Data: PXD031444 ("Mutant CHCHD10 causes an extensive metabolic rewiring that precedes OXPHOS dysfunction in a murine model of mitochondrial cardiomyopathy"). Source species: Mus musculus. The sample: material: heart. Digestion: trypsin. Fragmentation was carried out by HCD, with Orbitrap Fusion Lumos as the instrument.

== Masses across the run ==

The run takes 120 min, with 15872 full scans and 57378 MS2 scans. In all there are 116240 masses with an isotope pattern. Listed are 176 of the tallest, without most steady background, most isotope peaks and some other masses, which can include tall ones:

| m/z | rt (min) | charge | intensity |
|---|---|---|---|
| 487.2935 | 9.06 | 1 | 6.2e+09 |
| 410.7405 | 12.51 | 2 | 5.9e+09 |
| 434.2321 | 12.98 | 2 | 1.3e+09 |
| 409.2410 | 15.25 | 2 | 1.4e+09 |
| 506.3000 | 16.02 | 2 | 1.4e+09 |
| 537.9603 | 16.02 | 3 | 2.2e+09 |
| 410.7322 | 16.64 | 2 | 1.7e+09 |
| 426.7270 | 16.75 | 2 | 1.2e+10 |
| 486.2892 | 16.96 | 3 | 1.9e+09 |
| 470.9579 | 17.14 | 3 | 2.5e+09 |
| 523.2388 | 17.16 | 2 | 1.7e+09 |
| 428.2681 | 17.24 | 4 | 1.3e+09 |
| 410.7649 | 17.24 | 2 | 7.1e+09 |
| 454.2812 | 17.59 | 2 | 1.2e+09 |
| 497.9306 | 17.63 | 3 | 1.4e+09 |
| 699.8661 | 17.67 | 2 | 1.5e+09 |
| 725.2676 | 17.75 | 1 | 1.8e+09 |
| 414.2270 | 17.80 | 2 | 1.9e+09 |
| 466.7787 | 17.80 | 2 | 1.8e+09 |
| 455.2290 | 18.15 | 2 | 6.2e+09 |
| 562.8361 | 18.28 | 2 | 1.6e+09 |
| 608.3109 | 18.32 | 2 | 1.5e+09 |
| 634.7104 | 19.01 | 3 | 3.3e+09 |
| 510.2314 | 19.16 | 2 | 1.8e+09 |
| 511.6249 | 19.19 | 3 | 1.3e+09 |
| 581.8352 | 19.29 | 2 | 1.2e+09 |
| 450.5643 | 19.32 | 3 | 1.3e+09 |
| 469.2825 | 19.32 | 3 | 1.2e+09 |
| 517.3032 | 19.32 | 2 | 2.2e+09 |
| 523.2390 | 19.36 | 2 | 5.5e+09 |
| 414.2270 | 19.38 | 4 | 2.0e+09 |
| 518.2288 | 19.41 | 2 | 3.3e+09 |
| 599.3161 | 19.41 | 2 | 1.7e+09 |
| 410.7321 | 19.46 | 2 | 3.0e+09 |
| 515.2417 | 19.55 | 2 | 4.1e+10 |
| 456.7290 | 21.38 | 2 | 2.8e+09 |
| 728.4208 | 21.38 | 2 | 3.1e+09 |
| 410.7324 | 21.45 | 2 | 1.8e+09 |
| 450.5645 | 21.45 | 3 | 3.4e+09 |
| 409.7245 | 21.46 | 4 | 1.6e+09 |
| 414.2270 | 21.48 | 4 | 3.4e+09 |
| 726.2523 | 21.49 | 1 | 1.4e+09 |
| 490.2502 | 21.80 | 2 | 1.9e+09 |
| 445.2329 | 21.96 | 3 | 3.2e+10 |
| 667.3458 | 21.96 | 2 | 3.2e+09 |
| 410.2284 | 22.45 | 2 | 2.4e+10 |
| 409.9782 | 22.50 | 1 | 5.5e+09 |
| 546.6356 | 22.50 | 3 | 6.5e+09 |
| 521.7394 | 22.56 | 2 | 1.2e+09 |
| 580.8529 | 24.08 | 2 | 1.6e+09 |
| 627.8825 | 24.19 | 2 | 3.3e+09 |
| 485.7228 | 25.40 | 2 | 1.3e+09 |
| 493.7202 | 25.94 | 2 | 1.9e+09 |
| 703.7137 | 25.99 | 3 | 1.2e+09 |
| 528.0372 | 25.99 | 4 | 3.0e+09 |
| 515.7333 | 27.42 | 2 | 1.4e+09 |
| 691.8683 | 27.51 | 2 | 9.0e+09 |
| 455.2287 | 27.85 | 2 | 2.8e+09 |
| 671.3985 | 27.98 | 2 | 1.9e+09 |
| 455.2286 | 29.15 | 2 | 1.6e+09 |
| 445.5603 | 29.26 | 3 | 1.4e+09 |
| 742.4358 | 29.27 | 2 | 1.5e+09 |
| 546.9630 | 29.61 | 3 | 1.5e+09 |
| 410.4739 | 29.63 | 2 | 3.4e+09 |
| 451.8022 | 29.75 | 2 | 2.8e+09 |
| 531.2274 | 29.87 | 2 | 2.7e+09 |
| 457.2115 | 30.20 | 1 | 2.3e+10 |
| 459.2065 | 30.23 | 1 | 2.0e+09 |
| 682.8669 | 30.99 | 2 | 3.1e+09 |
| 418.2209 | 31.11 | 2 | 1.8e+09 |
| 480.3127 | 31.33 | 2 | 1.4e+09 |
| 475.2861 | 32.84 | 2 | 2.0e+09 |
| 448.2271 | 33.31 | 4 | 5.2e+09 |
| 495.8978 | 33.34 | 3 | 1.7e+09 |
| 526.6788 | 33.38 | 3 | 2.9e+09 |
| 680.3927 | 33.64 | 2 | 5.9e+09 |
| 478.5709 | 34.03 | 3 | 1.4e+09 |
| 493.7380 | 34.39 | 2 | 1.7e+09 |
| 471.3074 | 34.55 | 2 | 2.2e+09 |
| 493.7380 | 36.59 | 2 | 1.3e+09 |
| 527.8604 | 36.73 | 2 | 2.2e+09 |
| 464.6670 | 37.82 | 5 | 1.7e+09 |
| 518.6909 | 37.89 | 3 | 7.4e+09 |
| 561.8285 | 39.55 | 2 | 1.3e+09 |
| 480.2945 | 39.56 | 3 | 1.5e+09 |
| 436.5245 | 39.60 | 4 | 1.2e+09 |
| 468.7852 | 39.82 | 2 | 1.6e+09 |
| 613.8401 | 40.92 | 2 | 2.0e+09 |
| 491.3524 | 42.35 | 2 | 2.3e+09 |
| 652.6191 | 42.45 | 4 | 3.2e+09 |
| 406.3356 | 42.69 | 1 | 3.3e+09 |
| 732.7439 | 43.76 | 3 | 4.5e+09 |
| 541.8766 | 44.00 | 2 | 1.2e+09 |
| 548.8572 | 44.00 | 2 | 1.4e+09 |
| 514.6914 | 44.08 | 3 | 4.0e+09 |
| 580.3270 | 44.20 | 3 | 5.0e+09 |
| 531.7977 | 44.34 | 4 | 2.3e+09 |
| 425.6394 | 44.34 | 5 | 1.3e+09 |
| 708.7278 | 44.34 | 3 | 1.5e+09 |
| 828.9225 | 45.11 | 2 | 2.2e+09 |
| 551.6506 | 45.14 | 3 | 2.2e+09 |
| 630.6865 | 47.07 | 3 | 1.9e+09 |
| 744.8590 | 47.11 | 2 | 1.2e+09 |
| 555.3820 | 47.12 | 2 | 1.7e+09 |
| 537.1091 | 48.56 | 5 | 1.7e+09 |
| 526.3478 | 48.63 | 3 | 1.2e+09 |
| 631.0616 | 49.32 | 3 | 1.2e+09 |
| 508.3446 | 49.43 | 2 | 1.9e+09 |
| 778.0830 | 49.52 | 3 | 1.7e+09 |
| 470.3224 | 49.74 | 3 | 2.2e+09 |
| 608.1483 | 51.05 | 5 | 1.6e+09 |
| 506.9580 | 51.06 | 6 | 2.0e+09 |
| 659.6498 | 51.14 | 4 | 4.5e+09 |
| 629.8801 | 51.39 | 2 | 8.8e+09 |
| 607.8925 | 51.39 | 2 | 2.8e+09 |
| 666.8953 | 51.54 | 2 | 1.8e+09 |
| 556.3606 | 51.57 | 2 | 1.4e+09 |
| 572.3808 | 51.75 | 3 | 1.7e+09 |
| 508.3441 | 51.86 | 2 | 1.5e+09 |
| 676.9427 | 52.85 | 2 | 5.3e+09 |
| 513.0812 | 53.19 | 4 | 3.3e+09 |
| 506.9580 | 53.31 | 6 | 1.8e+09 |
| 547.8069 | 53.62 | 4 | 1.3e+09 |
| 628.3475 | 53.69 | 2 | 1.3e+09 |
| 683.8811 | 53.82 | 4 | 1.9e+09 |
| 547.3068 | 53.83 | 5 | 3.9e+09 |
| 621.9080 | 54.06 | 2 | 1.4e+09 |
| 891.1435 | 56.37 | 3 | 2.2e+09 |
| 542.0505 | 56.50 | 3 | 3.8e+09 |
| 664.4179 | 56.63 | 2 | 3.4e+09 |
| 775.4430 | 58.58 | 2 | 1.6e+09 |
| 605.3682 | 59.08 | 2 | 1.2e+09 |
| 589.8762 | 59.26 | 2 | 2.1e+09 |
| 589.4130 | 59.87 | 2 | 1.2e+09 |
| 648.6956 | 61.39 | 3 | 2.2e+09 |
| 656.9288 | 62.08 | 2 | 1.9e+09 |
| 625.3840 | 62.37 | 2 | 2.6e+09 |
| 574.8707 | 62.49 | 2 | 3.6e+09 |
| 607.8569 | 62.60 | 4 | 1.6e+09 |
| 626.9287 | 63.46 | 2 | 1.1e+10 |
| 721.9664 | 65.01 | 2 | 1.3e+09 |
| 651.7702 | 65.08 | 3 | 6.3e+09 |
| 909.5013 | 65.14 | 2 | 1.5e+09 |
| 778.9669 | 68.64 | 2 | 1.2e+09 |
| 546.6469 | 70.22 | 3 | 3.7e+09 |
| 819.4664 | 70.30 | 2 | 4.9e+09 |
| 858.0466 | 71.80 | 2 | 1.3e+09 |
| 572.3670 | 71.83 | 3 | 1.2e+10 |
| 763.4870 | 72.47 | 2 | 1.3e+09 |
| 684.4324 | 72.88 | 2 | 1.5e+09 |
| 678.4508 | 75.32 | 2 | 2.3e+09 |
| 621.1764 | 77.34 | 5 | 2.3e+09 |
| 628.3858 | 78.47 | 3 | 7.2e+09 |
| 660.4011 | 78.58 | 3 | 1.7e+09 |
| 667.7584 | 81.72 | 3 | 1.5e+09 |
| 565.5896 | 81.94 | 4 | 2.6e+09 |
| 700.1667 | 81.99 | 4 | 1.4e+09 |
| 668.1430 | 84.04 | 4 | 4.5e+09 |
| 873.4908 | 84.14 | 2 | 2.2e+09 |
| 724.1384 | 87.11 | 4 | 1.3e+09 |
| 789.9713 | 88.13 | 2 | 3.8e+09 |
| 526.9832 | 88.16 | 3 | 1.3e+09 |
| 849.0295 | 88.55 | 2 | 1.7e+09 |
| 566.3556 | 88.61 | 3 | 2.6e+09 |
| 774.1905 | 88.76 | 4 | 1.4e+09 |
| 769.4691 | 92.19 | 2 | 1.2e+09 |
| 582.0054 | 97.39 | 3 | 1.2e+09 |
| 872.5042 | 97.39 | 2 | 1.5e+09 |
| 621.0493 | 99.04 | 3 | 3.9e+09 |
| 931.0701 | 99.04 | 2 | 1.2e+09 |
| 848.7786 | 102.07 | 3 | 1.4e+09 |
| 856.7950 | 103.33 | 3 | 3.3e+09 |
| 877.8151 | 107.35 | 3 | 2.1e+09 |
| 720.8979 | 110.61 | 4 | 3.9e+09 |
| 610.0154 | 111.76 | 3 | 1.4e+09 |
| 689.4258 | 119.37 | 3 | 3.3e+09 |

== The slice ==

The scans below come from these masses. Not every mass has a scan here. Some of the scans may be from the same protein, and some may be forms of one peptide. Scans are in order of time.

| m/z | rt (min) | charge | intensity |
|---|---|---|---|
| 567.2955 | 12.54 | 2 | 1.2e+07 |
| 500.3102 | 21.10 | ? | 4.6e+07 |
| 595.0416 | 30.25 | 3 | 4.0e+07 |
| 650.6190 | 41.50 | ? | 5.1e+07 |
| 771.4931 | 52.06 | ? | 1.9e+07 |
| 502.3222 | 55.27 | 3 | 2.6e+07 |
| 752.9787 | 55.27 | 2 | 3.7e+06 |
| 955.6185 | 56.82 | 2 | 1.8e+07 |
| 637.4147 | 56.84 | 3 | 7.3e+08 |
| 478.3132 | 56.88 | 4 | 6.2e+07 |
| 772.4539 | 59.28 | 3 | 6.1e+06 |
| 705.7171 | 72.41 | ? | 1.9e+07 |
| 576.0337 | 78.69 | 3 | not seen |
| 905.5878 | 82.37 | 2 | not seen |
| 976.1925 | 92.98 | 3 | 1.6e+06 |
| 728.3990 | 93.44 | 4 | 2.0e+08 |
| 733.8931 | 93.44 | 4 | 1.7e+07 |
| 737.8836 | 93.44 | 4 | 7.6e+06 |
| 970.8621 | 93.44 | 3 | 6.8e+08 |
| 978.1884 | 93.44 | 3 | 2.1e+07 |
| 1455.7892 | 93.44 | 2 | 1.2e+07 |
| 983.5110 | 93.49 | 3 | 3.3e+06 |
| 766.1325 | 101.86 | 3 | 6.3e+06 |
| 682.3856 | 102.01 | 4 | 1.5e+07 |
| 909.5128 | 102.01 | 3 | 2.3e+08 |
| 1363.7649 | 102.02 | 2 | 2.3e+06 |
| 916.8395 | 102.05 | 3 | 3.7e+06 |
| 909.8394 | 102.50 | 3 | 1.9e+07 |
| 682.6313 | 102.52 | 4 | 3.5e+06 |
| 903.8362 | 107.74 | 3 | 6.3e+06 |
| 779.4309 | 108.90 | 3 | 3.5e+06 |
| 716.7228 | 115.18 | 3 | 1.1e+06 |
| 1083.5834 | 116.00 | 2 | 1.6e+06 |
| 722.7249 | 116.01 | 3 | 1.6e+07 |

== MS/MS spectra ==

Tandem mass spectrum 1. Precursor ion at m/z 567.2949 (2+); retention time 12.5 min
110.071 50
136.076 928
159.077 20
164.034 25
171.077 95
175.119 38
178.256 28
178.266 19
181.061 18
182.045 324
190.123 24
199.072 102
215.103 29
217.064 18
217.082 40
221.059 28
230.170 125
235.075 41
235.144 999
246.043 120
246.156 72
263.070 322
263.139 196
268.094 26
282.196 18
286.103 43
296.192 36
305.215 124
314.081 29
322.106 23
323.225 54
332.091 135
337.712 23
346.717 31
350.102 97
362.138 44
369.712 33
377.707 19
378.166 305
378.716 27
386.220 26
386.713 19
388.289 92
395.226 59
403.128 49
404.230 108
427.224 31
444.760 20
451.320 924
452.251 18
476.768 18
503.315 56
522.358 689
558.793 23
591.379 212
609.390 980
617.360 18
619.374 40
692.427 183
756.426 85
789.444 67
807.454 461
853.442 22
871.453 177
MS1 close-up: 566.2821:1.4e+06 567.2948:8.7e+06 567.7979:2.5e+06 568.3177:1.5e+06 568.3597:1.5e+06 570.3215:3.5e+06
Interpretation: YVDM[+15.9949]SAK[+304.2071]
Confidence in the match: almost certain
Fragment ions: 451.32 [y1]; 522.36 [y2]; 609.39 [y3]; 756.43 [y4]; 378.72 [y4++]; 871.45 [y5]; 263.14 [b2]; 378.17 [b3]; 591.38 [y3-H2O]; 692.43 [y4-CH4SO]; 346.72 [y4-CH4SO++]; 369.71 [y4-H2O++]; 807.45 [y5-CH4SO]; 853.44 [y5-H2O]; 427.22 [y5-H2O++]; 235.14 [a2]; 159.08 [int(SA)]; 215.10 [int(VD)]; 217.06 [int(M[+15.9949]S-H2O)]; 235.08 [int(M[+15.9949]S)]; 263.07 [int(DM[+15.9949])]; 332.09 [int(DM[+15.9949]S-H2O)]; 350.10 [int(DM[+15.9949]S)]; 362.14 [int(VDM[+15.9949])]; 136.08 [immonium Y]; 305.22 [intact tag]

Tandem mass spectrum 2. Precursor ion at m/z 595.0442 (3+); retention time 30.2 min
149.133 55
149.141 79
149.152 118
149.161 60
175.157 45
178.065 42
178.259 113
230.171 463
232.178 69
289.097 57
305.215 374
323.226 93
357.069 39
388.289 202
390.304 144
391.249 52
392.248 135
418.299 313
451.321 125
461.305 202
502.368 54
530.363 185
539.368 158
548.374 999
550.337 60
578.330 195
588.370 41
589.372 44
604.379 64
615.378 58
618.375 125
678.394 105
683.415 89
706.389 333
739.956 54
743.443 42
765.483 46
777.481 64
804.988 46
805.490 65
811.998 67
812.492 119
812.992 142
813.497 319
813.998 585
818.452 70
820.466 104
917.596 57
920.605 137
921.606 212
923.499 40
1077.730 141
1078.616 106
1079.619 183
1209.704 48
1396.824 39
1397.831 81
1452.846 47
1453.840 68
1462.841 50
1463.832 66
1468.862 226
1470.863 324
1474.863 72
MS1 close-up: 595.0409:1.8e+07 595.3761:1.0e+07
Interpretation: [+304.2071]-LC[+57.0215]QPK[+304.2071]PK[+304.2071]
Confidence in the match: almost certain
Fragment ions: 451.32 [y1]; 548.37 [y2]; 1077.73 [y4]; 539.37 [y4++]; 683.42 [y6++]; 418.30 [b1]; 578.33 [b2]; 706.39 [b3]; 618.38 [b5++]; 530.36 [y2-H2O]; 390.30 [a1]; 550.34 [a2]; 678.39 [a3]; 589.37 [prec-NH3+++]; 818.45 [int(C[+57.0215]QPK[+304.2071])]; 305.22 [intact tag]

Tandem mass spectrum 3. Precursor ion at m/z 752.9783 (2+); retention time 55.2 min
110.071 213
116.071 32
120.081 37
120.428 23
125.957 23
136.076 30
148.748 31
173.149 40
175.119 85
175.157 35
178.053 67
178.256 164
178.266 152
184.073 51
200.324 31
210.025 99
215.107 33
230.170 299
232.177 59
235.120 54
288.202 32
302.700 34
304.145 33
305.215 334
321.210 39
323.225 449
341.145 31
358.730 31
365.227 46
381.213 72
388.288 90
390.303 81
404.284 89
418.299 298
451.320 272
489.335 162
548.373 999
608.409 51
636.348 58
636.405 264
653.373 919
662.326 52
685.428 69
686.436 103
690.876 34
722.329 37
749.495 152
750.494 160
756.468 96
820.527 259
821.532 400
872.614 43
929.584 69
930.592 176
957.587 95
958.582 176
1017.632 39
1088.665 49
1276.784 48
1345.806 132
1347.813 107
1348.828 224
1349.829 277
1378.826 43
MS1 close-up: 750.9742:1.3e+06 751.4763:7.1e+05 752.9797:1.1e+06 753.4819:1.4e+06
Interpretation: [+304.2071]-LAFIAHPK[+304.2071]
Confidence in the match: almost certain
Fragment ions: 451.32 [y1]; 548.37 [y2]; 685.43 [y3]; 756.47 [y4]; 418.30 [b1]; 489.34 [b2]; 636.41 [b3]; 749.50 [b4]; 820.53 [b5]; 957.59 [b6]; 390.30 [a1]; 608.41 [a3]; 929.58 [a6]; 110.07 [immonium H]; 120.08 [immonium F]; 305.22 [intact tag]

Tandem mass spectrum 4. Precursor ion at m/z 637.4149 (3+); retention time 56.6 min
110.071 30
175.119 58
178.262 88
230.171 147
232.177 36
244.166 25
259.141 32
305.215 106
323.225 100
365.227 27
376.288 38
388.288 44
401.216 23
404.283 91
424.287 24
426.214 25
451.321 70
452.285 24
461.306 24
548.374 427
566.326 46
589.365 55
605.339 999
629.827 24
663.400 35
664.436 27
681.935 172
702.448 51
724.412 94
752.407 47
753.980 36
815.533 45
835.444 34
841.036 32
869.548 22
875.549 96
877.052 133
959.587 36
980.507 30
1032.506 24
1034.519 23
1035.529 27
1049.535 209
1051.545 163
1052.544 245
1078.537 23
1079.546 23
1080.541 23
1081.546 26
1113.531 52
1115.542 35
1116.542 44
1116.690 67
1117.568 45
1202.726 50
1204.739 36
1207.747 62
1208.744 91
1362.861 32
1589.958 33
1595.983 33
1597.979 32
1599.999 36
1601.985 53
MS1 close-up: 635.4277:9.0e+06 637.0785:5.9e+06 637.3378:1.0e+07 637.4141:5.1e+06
Interpretation: [+304.2071]-VGQLLK[+304.2071]DPK[+304.2071]
Confidence in the match: almost certain
Fragment ions: 451.32 [y1]; 548.37 [y2]; 663.40 [y3]; 753.98 [y8++]; 404.28 [b1]; 461.31 [b2]; 589.37 [b3]; 702.45 [b4]; 815.53 [b5]; 1362.86 [b7]; 681.94 [b7++]; 376.29 [a1]; 305.22 [intact tag]

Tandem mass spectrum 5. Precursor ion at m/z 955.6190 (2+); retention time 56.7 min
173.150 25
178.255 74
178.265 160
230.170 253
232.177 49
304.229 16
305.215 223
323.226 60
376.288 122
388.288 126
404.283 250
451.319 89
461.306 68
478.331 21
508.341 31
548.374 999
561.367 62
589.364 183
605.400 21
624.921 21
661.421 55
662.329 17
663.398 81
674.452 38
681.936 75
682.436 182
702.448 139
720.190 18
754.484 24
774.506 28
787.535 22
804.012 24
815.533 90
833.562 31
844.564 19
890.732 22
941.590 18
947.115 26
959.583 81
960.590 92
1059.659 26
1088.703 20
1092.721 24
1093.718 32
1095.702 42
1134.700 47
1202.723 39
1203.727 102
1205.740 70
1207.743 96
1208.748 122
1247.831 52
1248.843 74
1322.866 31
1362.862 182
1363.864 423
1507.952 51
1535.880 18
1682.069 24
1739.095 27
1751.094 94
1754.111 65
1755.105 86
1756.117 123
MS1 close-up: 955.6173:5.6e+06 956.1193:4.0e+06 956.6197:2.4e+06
Same neutral mass as scan 4, at another charge and at about the same time. The peaks in common include scan 4's b3, b4, b5, b7, b7++, y1, y2 and y3.
Interpretation: [+304.2071]-VGQLLK[+304.2071]DPK[+304.2071]
Confidence in the match: almost certain
Fragment ions: 451.32 [y1]; 548.37 [y2]; 663.40 [y3]; 1095.70 [y4]; 404.28 [b1]; 461.31 [b2]; 589.36 [b3]; 702.45 [b4]; 815.53 [b5]; 1247.83 [b6]; 1362.86 [b7]; 681.94 [b7++]; 376.29 [a1]; 561.37 [a3]; 674.45 [a4]; 787.54 [a5]; 661.42 [int(LK[+304.2071]D)]; 774.51 [int(LLK[+304.2071]D)]; 305.22 [intact tag]; 1248.84 [b6 isotope]

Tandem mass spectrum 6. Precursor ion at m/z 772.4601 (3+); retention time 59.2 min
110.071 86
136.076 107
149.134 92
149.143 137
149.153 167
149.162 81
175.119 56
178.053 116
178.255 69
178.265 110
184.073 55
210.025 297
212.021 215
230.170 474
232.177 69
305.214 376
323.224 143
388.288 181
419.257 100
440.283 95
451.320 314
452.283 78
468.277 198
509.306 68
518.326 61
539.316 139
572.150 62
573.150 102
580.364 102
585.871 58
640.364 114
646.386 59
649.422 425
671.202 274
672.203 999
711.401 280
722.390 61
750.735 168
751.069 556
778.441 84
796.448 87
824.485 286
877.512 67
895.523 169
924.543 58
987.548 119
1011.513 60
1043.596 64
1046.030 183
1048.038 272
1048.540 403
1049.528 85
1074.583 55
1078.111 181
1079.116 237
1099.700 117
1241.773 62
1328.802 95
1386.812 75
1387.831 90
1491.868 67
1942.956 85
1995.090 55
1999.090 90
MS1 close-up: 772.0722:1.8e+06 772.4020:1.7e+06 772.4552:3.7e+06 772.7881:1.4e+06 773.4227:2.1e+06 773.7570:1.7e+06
Interpretation: [+304.2071]-YATALYSAASK[+304.2071]EK[+304.2071]
Confidence in the match: highly likely
Fragment ions: 451.32 [y1]; 580.36 [y2]; 1099.70 [y4]; 585.87 [y5++]; 1241.77 [y6]; 1328.80 [y7]; 1491.87 [y8]; 924.54 [y12++]; 468.28 [b1]; 539.32 [b2]; 640.36 [b3]; 711.40 [b4]; 824.49 [b5]; 987.55 [b6]; 1074.58 [b7]; 440.28 [a1]; 136.08 [immonium Y]; 305.21 [intact tag]

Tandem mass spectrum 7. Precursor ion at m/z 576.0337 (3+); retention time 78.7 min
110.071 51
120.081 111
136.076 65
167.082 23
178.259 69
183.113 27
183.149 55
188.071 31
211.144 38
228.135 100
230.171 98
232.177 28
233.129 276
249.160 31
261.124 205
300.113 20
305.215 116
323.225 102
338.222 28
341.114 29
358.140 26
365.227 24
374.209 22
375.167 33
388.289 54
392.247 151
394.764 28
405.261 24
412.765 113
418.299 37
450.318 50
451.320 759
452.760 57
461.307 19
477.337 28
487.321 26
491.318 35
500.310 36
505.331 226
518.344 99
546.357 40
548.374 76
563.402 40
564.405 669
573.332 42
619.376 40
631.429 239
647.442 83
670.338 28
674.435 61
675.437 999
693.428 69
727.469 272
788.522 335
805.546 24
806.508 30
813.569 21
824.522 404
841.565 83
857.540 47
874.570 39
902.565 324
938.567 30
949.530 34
Interpretation: [+304.2071]-SLAVLNPYIK[+304.2071]
Confidence in the match: almost certain
Fragment ions: 451.32 [y1]; 564.41 [y2]; 727.47 [y3]; 824.52 [y4]; 412.77 [y4++]; 938.57 [y5]; 392.25 [b1]; 505.33 [b2]; 675.44 [b4]; 788.52 [b5]; 902.57 [b6]; 806.51 [y4-H2O]; 487.32 [b2-H2O]; 477.34 [a2]; 548.37 [a3]; 647.44 [a4]; 874.57 [a6]; 228.14 [int(LN)]; 233.13 [int(PY-CO)]; 261.12 [int(PY)]; 374.21 [int(PYI)]; 375.17 [int(NPY)]; 136.08 [immonium Y]; 305.22 [intact tag]

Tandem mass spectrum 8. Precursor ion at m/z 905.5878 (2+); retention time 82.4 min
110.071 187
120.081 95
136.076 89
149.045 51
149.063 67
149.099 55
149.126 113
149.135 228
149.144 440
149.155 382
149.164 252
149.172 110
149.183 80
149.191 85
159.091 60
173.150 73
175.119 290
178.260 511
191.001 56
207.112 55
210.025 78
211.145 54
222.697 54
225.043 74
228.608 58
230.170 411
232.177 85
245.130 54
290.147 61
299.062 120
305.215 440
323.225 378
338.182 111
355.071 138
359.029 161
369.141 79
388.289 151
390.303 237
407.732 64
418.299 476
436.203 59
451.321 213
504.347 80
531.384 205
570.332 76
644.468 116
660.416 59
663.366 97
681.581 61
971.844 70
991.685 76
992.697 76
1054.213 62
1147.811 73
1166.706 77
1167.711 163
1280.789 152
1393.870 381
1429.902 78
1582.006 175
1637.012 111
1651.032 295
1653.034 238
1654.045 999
Interpretation: [+304.2071]-ILIAK[+304.2071]PIMFR
Confidence in the match: almost certain
Fragment ions: 175.12 [y1]; 663.37 [y5]; 1166.71 [y7]; 418.30 [b1]; 531.38 [b2]; 644.47 [b3]; 1147.81 [b5]; 436.20 [y3-NH3]; 390.30 [a1]; 120.08 [immonium F]; 305.22 [intact tag]

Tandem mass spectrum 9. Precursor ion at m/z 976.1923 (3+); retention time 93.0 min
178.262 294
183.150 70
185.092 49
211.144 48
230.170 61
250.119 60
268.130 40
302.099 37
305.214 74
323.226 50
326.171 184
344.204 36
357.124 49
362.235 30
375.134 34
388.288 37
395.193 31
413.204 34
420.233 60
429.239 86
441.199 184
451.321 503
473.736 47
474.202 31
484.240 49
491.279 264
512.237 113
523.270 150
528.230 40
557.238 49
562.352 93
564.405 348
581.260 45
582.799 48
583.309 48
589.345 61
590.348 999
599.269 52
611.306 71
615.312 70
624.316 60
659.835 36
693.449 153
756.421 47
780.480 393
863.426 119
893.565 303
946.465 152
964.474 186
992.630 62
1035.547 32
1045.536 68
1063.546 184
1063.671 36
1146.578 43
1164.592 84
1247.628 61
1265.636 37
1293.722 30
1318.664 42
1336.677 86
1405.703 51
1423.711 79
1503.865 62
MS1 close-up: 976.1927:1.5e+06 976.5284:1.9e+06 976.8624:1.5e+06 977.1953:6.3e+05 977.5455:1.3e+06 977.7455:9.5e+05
Interpretation: [+304.2071]-GEVP[+15.9949]C[+57.0215]TVTTASPLDDAVLSELK[+304.2071]
Confidence in the match: highly likely
Fragment ions: 451.32 [y1]; 564.41 [y2]; 693.45 [y3]; 780.48 [y4]; 893.57 [y5]; 992.63 [y6]; 1063.67 [y7]; 1293.72 [y9]; 1503.87 [y11]; 362.24 [b1]; 491.28 [b2]; 590.35 [b3]; 863.43 [b5]; 964.47 [b6]; 1063.55 [b7]; 1164.59 [b8]; 1265.64 [b9]; 1336.68 [b10]; 1423.71 [b11]; 946.47 [b6-H2O]; 1045.54 [b7-H2O]; 1146.58 [b8-H2O]; 1247.63 [b9-H2O]; 1318.66 [b10-H2O]; 1405.70 [b11-H2O]; 562.35 [a3]; 1035.55 [a7]; 183.15 [int(PL-CO)]; 185.09 [int(SP)]; 211.14 [int(PL)]; 302.10 [int(DDA)]; 326.17 [int(PLD)]; 357.12 [int(P[+15.9949]C[+57.0215]T-H2O)]; 375.13 [int(P[+15.9949]C[+57.0215]T)]; 413.20 [int(SPLD)]; 429.24 [int(VLSE)]; 441.20 [int(PLDD)]; 474.20 [int(VP[+15.9949]C[+57.0215]T)]; 512.24 [int(PLDDA)]; 611.31 [int(PLDDAV)]; 305.21 [intact tag]

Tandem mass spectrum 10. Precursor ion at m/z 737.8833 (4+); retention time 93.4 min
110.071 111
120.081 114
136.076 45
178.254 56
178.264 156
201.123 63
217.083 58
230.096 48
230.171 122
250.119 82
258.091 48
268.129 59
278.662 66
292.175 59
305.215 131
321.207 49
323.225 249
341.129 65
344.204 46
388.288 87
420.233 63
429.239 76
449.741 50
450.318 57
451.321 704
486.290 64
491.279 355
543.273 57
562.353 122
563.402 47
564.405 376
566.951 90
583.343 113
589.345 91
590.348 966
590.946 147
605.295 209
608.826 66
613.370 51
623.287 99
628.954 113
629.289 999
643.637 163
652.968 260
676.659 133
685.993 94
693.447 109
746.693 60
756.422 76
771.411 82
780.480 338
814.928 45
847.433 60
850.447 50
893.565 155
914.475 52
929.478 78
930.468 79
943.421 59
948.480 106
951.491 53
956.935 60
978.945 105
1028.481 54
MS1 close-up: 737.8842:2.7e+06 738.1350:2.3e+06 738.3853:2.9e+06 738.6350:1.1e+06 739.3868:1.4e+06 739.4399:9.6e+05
Against scan 9, this peptide measures about 21.95 Da heavier. Recurring here: that scan's b2, b3, y1, y2, y3, y4 and y5.
Interpretation: [+304.2071]-GEVPC[+57.0215]TVTTASPLDDAVLSELK[+304.2071], carrying a calcium ion in place of two protons (+37.947 Da) at an undetermined site
Confidence in the match: highly likely
Fragment ions: 451.32 [y1]; 564.41 [y2]; 693.45 [y3]; 780.48 [y4]; 893.57 [y5]; 608.83 [y8++]; 771.41 [y11++]; 814.93 [y12++]; 850.45 [y13++]; 951.49 [y15++]; 491.28 [b2]; 590.35 [b3]; 847.43 [b5]; 948.48 [b6]; 930.47 [b6-H2O]; 562.35 [a3]; 201.12 [int(TV)]; 217.08 [int(SE)]; 230.10 [int(PC[+57.0215]-CO)]; 258.09 [int(PC[+57.0215])]; 429.24 [int(VLSE)]; 305.22 [intact tag]

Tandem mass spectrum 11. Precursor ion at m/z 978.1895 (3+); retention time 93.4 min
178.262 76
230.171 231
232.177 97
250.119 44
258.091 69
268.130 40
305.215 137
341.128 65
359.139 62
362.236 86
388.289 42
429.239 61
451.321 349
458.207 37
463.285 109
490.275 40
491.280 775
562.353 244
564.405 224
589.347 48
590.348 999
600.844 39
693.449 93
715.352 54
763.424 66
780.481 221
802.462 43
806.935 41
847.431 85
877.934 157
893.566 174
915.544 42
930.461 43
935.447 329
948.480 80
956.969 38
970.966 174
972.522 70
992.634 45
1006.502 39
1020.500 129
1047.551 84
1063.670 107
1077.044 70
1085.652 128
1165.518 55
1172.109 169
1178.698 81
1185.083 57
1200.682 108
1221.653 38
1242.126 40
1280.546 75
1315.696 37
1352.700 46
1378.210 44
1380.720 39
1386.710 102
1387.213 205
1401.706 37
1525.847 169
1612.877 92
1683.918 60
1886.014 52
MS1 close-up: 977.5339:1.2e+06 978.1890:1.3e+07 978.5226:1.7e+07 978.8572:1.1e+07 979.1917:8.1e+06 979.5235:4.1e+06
Against scan 9, the neutral mass is about 5.99 Da heavier. Shared peaks include that scan's b3, y1, y2, y3, y4, y5, y6 and y7.
Interpretation: [+304.2071]-GEVPC[+57.0215]TVTTASPLDDAVLSELK[+304.2071] with a sodium ion in place of a proton (+21.982 Da) (unlocalised)
Confidence in the match: highly likely
Fragment ions: 451.32 [y1]; 564.41 [y2]; 693.45 [y3]; 780.48 [y4]; 893.57 [y5]; 992.63 [y6]; 1063.67 [y7]; 1178.70 [y8]; 1315.70 [y9]; 1525.85 [y11]; 763.42 [y11++]; 1612.88 [y12]; 806.94 [y12++]; 1683.92 [y13]; 1886.01 [y15]; 1172.11 [y19++]; 1221.65 [y20++]; 362.24 [b1]; 491.28 [b2]; 590.35 [b3]; 847.43 [b5]; 948.48 [b6]; 1047.55 [b7]; 463.29 [a2]; 562.35 [a3]; 972.52 [prec-NH3+++]; 258.09 [int(PC[+57.0215])]; 341.13 [int(PC[+57.0215]T-H2O)]; 359.14 [int(PC[+57.0215]T)]; 458.21 [int(VPC[+57.0215]T)]; 305.22 [intact tag]

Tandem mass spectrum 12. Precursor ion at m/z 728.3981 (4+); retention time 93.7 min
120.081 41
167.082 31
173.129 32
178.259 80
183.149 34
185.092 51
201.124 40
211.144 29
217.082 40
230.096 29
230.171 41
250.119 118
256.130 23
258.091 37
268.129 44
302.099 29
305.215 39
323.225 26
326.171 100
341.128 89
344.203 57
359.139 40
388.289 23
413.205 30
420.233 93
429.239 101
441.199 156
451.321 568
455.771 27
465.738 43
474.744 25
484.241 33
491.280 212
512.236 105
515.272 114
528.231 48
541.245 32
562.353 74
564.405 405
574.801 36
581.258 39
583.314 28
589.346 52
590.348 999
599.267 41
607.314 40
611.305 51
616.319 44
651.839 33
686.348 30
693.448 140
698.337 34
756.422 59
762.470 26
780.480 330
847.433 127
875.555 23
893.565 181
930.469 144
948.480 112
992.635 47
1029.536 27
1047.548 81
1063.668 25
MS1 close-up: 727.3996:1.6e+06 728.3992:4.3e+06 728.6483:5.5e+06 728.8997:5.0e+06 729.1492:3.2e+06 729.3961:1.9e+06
Against scan 9, the neutral mass is about 15.99 Da lighter. The peaks in common include that scan's b3, y1, y2, y3, y4, y5, y6 and y7. Shifted by that mass: scan 9's b5 to 847.43, b6 to 948.48, b7 to 1047.55.
Interpretation: [+304.2071]-GEVPC[+57.0215]TVTTASPLDDAVLSELK[+304.2071]
Confidence in the match: almost certain
Fragment ions: 451.32 [y1]; 564.41 [y2]; 693.45 [y3]; 780.48 [y4]; 893.57 [y5]; 992.64 [y6]; 1063.67 [y7]; 491.28 [b2]; 590.35 [b3]; 847.43 [b5]; 948.48 [b6]; 1047.55 [b7]; 762.47 [y4-H2O]; 875.56 [y5-H2O]; 930.47 [b6-H2O]; 1029.54 [b7-H2O]; 562.35 [a3]; 167.08 [int(SP-H2O)]; 173.13 [int(TV-CO)]; 183.15 [int(PL-CO)]; 185.09 [int(SP)]; 201.12 [int(TV)]; 211.14 [int(PL)]; 217.08 [int(SE)]; 230.10 [int(PC[+57.0215]-CO)]; 256.13 [int(ASP)]; 258.09 [int(PC[+57.0215])]; 302.10 [int(DDA)]; 326.17 [int(EVP)]; 341.13 [int(PC[+57.0215]T-H2O)]; 359.14 [int(PC[+57.0215]T)]; 413.21 [int(SPLD)]; 429.24 [int(VLSE)]; 441.20 [int(PLDD)]; 512.24 [int(PLDDA)]; 611.31 [int(PLDDAV)]; 305.22 [intact tag]

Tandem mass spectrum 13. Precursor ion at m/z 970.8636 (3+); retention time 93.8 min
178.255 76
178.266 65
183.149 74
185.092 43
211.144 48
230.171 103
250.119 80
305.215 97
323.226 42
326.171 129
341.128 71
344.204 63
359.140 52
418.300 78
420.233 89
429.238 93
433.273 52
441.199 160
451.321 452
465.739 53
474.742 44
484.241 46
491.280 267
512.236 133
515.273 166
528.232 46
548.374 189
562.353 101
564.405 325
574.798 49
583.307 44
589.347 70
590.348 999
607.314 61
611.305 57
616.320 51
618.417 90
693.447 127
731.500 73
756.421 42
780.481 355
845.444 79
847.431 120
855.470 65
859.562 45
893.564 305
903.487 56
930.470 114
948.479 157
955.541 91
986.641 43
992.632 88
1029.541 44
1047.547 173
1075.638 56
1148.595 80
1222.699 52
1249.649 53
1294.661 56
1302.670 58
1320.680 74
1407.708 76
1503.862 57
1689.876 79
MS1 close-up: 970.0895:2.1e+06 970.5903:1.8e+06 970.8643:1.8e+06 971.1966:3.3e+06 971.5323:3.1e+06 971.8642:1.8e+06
The same neutral mass as scan 12, in a different charge state and at about the same time. Shared peaks include that scan's b6, b7, y1, y2, y3, y4, y5 and y6.
Interpretation: [+304.2071]-GEVPC[+57.0215]TVTTASPLDDAVLSELK[+304.2071]
Confidence in the match: almost certain
Fragment ions: 451.32 [y1]; 564.41 [y2]; 693.45 [y3]; 780.48 [y4]; 893.56 [y5]; 992.63 [y6]; 1503.86 [y11]; 491.28 [b2]; 590.35 [b3]; 847.43 [b5]; 948.48 [b6]; 1047.55 [b7]; 1148.60 [b8]; 1249.65 [b9]; 1320.68 [b10]; 1407.71 [b11]; 930.47 [b6-H2O]; 1029.54 [b7-H2O]; 1302.67 [b10-H2O]; 562.35 [a3]; 183.15 [int(PL-CO)]; 185.09 [int(SP)]; 211.14 [int(PL)]; 326.17 [int(EVP)]; 341.13 [int(PC[+57.0215]T-H2O)]; 359.14 [int(PC[+57.0215]T)]; 429.24 [int(VLSE)]; 441.20 [int(PLDD)]; 512.24 [int(PLDDA)]; 611.31 [int(PLDDAV)]; 305.22 [intact tag]

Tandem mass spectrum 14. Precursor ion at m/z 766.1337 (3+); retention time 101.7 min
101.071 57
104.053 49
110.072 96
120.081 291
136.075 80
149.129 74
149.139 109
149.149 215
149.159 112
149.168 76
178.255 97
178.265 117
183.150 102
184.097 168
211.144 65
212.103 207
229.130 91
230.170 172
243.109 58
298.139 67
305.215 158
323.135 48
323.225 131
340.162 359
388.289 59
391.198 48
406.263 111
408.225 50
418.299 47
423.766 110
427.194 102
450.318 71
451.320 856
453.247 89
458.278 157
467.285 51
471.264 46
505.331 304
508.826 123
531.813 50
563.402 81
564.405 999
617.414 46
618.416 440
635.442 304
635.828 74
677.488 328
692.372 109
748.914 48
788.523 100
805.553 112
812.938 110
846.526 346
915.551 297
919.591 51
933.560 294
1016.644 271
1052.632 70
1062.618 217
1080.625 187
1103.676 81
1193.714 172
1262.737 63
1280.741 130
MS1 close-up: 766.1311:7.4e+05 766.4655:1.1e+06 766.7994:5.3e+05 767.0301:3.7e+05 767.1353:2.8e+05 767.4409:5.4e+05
Interpretation: [+304.2071]-TVLK[+100.0160]SFLSPNQILK[+304.2071]
Confidence in the match: highly likely
Fragment ions: 451.32 [y1]; 564.41 [y2]; 677.49 [y3]; 805.55 [y4]; 919.59 [y5]; 1016.64 [y6]; 508.83 [y6++]; 1103.68 [y7]; 406.26 [b1]; 505.33 [b2]; 618.42 [b3]; 846.53 [b4]; 423.77 [b4++]; 933.56 [b5]; 467.29 [b5++]; 1080.63 [b6]; 1193.71 [b7]; 1280.74 [b8]; 788.52 [y4-NH3]; 915.55 [b5-H2O]; 458.28 [b5-H2O++]; 1062.62 [b6-H2O]; 531.81 [b6-H2O++]; 1262.74 [b8-H2O]; 1052.63 [a6]; 212.10 [int(PN)]; 243.11 [int(NQ)]; 340.16 [int(PNQ)]; 427.19 [int(SPNQ)]; 453.25 [int(PNQI)]; 101.07 [immonium Q]; 120.08 [immonium F]; 305.22 [intact tag]

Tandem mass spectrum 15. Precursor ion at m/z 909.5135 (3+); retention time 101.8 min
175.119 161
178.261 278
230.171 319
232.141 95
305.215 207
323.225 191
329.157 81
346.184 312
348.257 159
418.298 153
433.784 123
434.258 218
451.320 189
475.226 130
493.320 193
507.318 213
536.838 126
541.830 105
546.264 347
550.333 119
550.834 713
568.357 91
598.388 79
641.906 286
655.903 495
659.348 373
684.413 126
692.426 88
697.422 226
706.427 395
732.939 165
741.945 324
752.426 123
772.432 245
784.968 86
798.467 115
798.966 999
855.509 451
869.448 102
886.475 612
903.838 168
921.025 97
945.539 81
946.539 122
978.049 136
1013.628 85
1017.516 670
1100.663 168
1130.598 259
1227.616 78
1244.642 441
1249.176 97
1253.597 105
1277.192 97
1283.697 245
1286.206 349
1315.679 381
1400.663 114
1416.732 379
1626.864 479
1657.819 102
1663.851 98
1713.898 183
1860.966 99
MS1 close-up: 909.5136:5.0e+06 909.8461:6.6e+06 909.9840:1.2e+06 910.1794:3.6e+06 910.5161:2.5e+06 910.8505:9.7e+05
Interpretation: [+304.2071]-EK[+304.2071]FSPLTANLMNLLAENGR
Confidence in the match: almost certain
Fragment ions: 175.12 [y1]; 232.14 [y2]; 346.18 [y3]; 475.23 [y4]; 546.26 [y5]; 659.35 [y6]; 772.43 [y7]; 886.48 [y8]; 1017.52 [y9]; 1130.60 [y10]; 1244.64 [y11]; 1315.68 [y12]; 1416.73 [y13]; 1626.86 [y15]; 1713.90 [y16]; 1860.97 [y17]; 434.26 [b1]; 433.78 [b2++]; 1013.63 [b3]; 507.32 [b3++]; 1100.66 [b4]; 550.83 [b4++]; 655.90 [b6++]; 706.43 [b7++]; 741.95 [b8++]; 798.97 [b9++]; 855.51 [b10++]; 921.03 [b11++]; 978.05 [b12++]; 329.16 [y3-NH3]; 869.45 [y8-NH3]; 1227.62 [y11-NH3]; 541.83 [b4-H2O++]; 697.42 [b7-H2O++]; 732.94 [b8-H2O++]; 903.84 [prec-NH3+++]; 305.22 [intact tag]

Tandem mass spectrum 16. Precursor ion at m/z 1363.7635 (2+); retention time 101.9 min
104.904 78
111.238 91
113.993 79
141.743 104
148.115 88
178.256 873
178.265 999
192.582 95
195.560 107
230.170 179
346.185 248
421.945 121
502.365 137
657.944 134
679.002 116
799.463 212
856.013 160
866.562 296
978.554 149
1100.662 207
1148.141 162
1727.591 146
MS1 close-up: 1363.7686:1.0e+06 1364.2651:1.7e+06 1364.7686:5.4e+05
Interpretation: [+304.2071]-EK[+304.2071]FSPLTANLMNLLAENGR
Confidence in the match: about even
Fragment ions: 346.19 [y3]; 866.56 [b2]; 1100.66 [b4]

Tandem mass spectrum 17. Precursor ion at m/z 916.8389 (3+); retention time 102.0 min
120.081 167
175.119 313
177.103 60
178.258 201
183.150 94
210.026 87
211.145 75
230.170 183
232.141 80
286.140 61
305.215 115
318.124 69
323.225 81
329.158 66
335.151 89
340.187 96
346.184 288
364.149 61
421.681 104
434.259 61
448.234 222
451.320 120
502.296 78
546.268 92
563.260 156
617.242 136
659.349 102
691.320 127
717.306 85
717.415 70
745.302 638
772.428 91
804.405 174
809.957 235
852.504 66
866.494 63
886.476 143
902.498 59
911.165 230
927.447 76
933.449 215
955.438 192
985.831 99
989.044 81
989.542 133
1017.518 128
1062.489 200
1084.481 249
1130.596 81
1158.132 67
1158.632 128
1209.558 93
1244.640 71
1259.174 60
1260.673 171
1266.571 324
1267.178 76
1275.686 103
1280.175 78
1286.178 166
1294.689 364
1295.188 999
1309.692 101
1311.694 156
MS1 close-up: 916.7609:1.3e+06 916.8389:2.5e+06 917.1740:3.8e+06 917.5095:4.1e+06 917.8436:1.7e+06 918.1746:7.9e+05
Interpretation: unknown

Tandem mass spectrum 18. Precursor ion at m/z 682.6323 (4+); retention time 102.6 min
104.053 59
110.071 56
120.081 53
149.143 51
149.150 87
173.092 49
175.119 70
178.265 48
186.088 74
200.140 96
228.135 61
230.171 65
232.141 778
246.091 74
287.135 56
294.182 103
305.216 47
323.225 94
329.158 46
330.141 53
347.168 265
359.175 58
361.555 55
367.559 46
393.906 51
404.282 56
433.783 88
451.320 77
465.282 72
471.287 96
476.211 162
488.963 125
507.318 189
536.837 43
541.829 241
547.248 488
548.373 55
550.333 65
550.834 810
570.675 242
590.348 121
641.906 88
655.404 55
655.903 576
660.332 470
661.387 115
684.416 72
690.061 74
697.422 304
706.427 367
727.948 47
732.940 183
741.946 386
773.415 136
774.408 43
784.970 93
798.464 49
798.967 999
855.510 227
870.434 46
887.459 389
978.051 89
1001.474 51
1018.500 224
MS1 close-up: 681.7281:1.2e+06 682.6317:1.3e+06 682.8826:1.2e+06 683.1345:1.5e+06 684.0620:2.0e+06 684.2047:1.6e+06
Relative to scan 15, this peptide measures about 0.98 Da heavier. Recurring here: scan 15's b6++, b7++, b8++, b9++, b10++, b12++, y1 and y2. Moved by the same mass: scan 15's y3 to 347.17, y4 to 476.21, y5 to 547.25, y6 to 660.33, y7 to 773.42.
Interpretation: [+304.2071]-EK[+304.2071]FSPLTANLMNLLAEN[+0.9840]GR
Confidence in the match: almost certain
Fragment ions: 175.12 [y1]; 232.14 [y2]; 347.17 [y3]; 476.21 [y4]; 547.25 [y5]; 660.33 [y6]; 773.42 [y7]; 887.46 [y8]; 1018.50 [y9]; 433.78 [b2++]; 507.32 [b3++]; 550.83 [b4++]; 655.90 [b6++]; 706.43 [b7++]; 741.95 [b8++]; 798.97 [b9++]; 855.51 [b10++]; 978.05 [b12++]; 329.16 [y3-H2O]; 330.14 [y3-NH3]; 870.43 [y8-NH3]; 1001.47 [y9-NH3]; 541.83 [b4-H2O++]; 697.42 [b7-H2O++]; 732.94 [b8-H2O++]; 173.09 [int(TA)]; 186.09 [int(AN)]; 200.14 [int(NL-CO)]; 228.14 [int(NL)]; 246.09 [int(MN)]; 287.14 [int(TAN)]; 359.18 [int(NLM)]; 104.05 [immonium M]; 120.08 [immonium F]; 305.22 [intact tag]

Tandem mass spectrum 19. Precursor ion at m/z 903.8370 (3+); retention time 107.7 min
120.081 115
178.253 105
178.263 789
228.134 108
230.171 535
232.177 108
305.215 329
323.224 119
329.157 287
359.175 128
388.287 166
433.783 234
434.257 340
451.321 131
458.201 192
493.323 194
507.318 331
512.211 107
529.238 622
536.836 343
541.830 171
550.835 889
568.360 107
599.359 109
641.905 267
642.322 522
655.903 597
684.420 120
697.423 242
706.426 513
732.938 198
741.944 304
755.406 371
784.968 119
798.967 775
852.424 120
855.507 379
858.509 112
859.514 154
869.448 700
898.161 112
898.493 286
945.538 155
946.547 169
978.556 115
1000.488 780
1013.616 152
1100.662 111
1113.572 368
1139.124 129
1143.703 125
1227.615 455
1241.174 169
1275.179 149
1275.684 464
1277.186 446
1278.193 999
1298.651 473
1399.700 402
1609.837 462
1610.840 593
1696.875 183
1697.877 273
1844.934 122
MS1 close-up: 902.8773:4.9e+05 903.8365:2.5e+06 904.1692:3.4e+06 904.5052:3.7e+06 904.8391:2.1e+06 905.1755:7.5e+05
Relative to scan 15, the neutral mass is about 17.03 Da lighter. Shared peaks include scan 15's b3++, b4, b4++, b6++, b7++, b8++, b9++ and b10++. Shifted by that mass: scan 15's y3 to 329.16, y4 to 458.20, y5 to 529.24, y6 to 642.32, y7 to 755.41.
Interpretation: [+304.2071]-EK[+304.2071]FSPLTANLMNLLAEN[-17.0265]GR
Confidence in the match: more likely than not
Fragment ions: 329.16 [y3]; 458.20 [y4]; 529.24 [y5]; 642.32 [y6]; 755.41 [y7]; 869.45 [y8]; 1000.49 [y9]; 1113.57 [y10]; 1227.62 [y11]; 1298.65 [y12]; 1399.70 [y13]; 1609.84 [y15]; 1696.88 [y16]; 434.26 [b1]; 433.78 [b2++]; 507.32 [b3++]; 1100.66 [b4]; 550.84 [b4++]; 599.36 [b5++]; 655.90 [b6++]; 706.43 [b7++]; 741.94 [b8++]; 798.97 [b9++]; 855.51 [b10++]; 512.21 [y5-NH3]; 852.42 [y8-NH3]; 541.83 [b4-H2O++]; 697.42 [b7-H2O++]; 732.94 [b8-H2O++]; 898.16 [prec-NH3+++]; 228.13 [int(NL)]; 359.18 [int(NLM)]; 120.08 [immonium F]; 305.22 [intact tag]; 898.49 [prec-NH3+++ isotope]; 1610.84 [y15 isotope]; 1697.88 [y16 isotope]

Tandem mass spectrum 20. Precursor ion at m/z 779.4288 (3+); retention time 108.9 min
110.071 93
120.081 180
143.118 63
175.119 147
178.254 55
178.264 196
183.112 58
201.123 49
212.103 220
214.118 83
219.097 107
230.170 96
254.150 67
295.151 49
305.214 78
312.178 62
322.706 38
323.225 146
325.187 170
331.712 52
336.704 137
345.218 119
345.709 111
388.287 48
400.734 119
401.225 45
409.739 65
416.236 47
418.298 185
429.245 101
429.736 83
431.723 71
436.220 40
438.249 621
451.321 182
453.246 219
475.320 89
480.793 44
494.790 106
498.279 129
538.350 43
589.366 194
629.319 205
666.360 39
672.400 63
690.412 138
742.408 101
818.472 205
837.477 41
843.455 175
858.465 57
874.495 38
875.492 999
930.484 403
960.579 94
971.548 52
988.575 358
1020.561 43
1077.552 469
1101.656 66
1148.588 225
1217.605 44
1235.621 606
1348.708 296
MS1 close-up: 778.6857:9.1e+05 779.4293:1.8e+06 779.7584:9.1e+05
Interpretation: [+304.2071]-LGNTQGIISAFSTIMSVHR
Confidence in the match: almost certain
Fragment ions: 175.12 [y1]; 312.18 [y2]; 498.28 [y4]; 629.32 [y5]; 742.41 [y6]; 843.46 [y7]; 930.48 [y8]; 1077.55 [y9]; 1148.59 [y10]; 1235.62 [y11]; 1348.71 [y12]; 418.30 [b1]; 475.32 [b2]; 589.37 [b3]; 690.41 [b4]; 818.47 [b5]; 875.49 [b6]; 988.58 [b7]; 1101.66 [b8]; 295.15 [y2-NH3]; 1217.61 [y11-H2O]; 672.40 [b4-H2O]; 858.47 [b6-NH3]; 971.55 [b7-NH3]; 960.58 [a7]; 183.11 [int(IS-H2O)]; 201.12 [int(IS)]; 110.07 [immonium H]; 120.08 [immonium F]; 305.21 [intact tag]

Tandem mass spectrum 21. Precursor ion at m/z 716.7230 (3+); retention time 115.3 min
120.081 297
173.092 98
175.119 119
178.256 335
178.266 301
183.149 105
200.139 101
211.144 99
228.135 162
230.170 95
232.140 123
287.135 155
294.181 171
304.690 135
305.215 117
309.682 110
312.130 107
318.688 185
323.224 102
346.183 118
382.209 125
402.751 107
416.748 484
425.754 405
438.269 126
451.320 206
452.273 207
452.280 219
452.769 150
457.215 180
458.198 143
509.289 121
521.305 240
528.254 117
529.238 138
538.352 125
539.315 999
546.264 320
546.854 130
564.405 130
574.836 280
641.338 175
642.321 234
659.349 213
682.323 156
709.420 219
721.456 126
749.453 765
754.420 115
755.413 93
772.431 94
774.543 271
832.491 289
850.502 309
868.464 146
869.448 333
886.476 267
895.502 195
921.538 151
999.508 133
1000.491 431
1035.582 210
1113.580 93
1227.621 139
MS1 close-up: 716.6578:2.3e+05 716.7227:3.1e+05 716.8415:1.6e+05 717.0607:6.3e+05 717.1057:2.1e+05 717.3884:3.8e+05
Relative to scan 15, the neutral mass is about 578.37 Da lighter. The peaks in common include scan 15's y1, y2, y3, y5, y6 and y7.
Interpretation: [+304.2071]-FSPLTANLMN[-17.0265]LLAENGR
Confidence in the match: more likely than not
Fragment ions: 175.12 [y1]; 232.14 [y2]; 346.18 [y3]; 546.26 [y5]; 659.35 [y6]; 772.43 [y7]; 869.45 [y8]; 1000.49 [y9]; 1113.58 [y10]; 1227.62 [y11]; 452.28 [b1]; 539.32 [b2]; 749.45 [b4]; 850.50 [b5]; 921.54 [b6]; 1035.58 [b7]; 457.22 [y4-H2O]; 458.20 [y4-NH3]; 528.25 [y5-H2O]; 529.24 [y5-NH3]; 641.34 [y6-H2O]; 642.32 [y6-NH3]; 754.42 [y7-H2O]; 755.41 [y7-NH3]; 521.31 [b2-H2O]; 832.49 [b5-H2O]; 721.46 [a4]; 173.09 [int(TA)]; 183.15 [int(PL-CO)]; 200.14 [int(NL-CO)]; 211.14 [int(PL)]; 228.14 [int(NL)]; 287.14 [int(TAN)]; 120.08 [immonium F]; 305.22 [intact tag]

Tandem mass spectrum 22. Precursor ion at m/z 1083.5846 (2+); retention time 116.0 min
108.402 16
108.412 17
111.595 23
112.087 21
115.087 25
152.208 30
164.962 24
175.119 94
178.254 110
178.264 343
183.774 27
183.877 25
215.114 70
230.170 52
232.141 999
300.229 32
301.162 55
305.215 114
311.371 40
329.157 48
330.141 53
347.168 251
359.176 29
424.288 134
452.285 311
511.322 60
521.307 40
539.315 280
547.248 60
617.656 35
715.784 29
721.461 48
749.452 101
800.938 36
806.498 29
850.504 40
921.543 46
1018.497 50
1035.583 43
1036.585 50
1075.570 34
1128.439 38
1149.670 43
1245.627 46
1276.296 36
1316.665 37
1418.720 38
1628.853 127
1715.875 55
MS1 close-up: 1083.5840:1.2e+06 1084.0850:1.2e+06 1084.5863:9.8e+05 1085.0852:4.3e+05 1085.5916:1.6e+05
Relative to scan 18, the neutral mass is about 561.35 Da lighter. Recurring here: scan 18's y1, y2, y3, y5 and y9.
Interpretation: [+304.2071]-FSPLTANLMNLLAEN[+0.9840]GR
Confidence in the match: almost certain
Fragment ions: 175.12 [y1]; 232.14 [y2]; 347.17 [y3]; 547.25 [y5]; 1018.50 [y9]; 1245.63 [y11]; 1316.67 [y12]; 452.29 [b1]; 539.32 [b2]; 749.45 [b4]; 850.50 [b5]; 921.54 [b6]; 1035.58 [b7]; 215.11 [y2-NH3]; 329.16 [y3-H2O]; 330.14 [y3-NH3]; 521.31 [b2-H2O]; 424.29 [a1]; 511.32 [a2]; 721.46 [a4]; 359.18 [int(NLM)]; 112.09 [immonium R-NH3]; 305.22 [intact tag]; 1036.59 [b7 isotope]

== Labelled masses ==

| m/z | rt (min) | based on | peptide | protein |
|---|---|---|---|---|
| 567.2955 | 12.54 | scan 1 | YVDM[+15.9949]SAK[+304.2071] | Atp5po |
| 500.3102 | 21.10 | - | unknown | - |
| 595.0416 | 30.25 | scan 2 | [+304.2071]-LC[+57.0215]QPK[+304.2071]PK[+304.2071] | Rpl29 |
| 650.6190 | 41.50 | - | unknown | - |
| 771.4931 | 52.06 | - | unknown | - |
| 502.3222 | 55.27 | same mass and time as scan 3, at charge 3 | [+304.2071]-LAFIAHPK[+304.2071] | Rpl29 |
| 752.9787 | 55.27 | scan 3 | [+304.2071]-LAFIAHPK[+304.2071] | Rpl29 |
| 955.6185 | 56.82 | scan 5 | [+304.2071]-VGQLLK[+304.2071]DPK[+304.2071] | Atp5po |
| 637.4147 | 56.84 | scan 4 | [+304.2071]-VGQLLK[+304.2071]DPK[+304.2071] | Atp5po |
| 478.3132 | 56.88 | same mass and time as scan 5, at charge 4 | [+304.2071]-VGQLLK[+304.2071]DPK[+304.2071] | Atp5po |
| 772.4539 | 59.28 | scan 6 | [+304.2071]-YATALYSAASK[+304.2071]EK[+304.2071] | Atp5po |
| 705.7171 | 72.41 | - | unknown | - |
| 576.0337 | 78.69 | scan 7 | [+304.2071]-SLAVLNPYIK[+304.2071] | Atp5po |
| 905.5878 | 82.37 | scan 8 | [+304.2071]-ILIAK[+304.2071]PIMFR | G3bp2 |
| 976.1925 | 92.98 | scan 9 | [+304.2071]-GEVP[+15.9949]C[+57.0215]TVTTASPLDDAVLSELK[+304.2071] | Atp5po |
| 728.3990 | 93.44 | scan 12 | [+304.2071]-GEVPC[+57.0215]TVTTASPLDDAVLSELK[+304.2071] | Atp5po |
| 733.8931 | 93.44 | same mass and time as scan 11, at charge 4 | [+304.2071]-GEVPC[+57.0215]TVTTASPLDDAVLSELK[+304.2071], carrying a sodium ion in place of a proton (+21.982 Da) at an undetermined site | Atp5po |
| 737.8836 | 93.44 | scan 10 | [+304.2071]-GEVPC[+57.0215]TVTTASPLDDAVLSELK[+304.2071] plus a calcium ion in place of two protons (+37.947 Da), site not determined | Atp5po |
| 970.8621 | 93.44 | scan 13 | [+304.2071]-GEVPC[+57.0215]TVTTASPLDDAVLSELK[+304.2071] | Atp5po |
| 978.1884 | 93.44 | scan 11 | [+304.2071]-GEVPC[+57.0215]TVTTASPLDDAVLSELK[+304.2071] plus a sodium ion in place of a proton (+21.982 Da), site not determined | Atp5po |
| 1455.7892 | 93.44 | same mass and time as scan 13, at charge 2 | [+304.2071]-GEVPC[+57.0215]TVTTASPLDDAVLSELK[+304.2071] | Atp5po |
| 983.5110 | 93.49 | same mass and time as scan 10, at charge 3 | [+304.2071]-GEVPC[+57.0215]TVTTASPLDDAVLSELK[+304.2071] with a calcium ion in place of two protons (+37.947 Da) (unlocalised) | Atp5po |
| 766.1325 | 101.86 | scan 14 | [+304.2071]-TVLK[+100.0160]SFLSPNQILK[+304.2071] | Atp5po |
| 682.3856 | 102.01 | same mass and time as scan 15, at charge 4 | [+304.2071]-EK[+304.2071]FSPLTANLMNLLAENGR | Atp5po |
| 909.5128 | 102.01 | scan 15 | [+304.2071]-EK[+304.2071]FSPLTANLMNLLAENGR | Atp5po |
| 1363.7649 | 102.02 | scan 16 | [+304.2071]-EK[+304.2071]FSPLTANLMNLLAENGR (uncertain) | Atp5po, if the peptide is right |
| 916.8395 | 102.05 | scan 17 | unknown | - |
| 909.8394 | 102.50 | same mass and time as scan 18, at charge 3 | [+304.2071]-EK[+304.2071]FSPLTANLMNLLAEN[+0.9840]GR | Atp5po |
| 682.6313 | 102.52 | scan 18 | [+304.2071]-EK[+304.2071]FSPLTANLMNLLAEN[+0.9840]GR | Atp5po |
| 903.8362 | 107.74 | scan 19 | [+304.2071]-EK[+304.2071]FSPLTANLMNLLAEN[-17.0265]GR (uncertain) | Atp5po, if the peptide is right |
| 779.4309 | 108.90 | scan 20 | [+304.2071]-LGNTQGIISAFSTIMSVHR | Atp5po |
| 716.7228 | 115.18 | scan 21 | [+304.2071]-FSPLTANLMN[-17.0265]LLAENGR (uncertain) | Atp5po, if the peptide is right |
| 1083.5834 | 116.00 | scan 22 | [+304.2071]-FSPLTANLMNLLAEN[+0.9840]GR | Atp5po |
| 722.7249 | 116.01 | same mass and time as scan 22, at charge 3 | [+304.2071]-FSPLTANLMNLLAEN[+0.9840]GR | Atp5po |

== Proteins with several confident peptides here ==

- Scans 1, 4, 5, 6, 7, 9, 10, 11, 12, 13, 14, 15, 18, 20 and 22: 9 peptides of ATP synthase peripheral stalk subunit OSCP, mitochondrial (Atp5po, Q9DB20). These scans cover residues 41-53, 65-73, 75-84, 99-172 and 193-199 of its 213 residues. Scans 16, 19 and 21 may belong here too.
- Scans 2 and 3: 2 peptides of Large ribosomal subunit protein eL29 (Rpl29, P47915). These scans cover residues 94-101 and 116-122 of its 160 residues.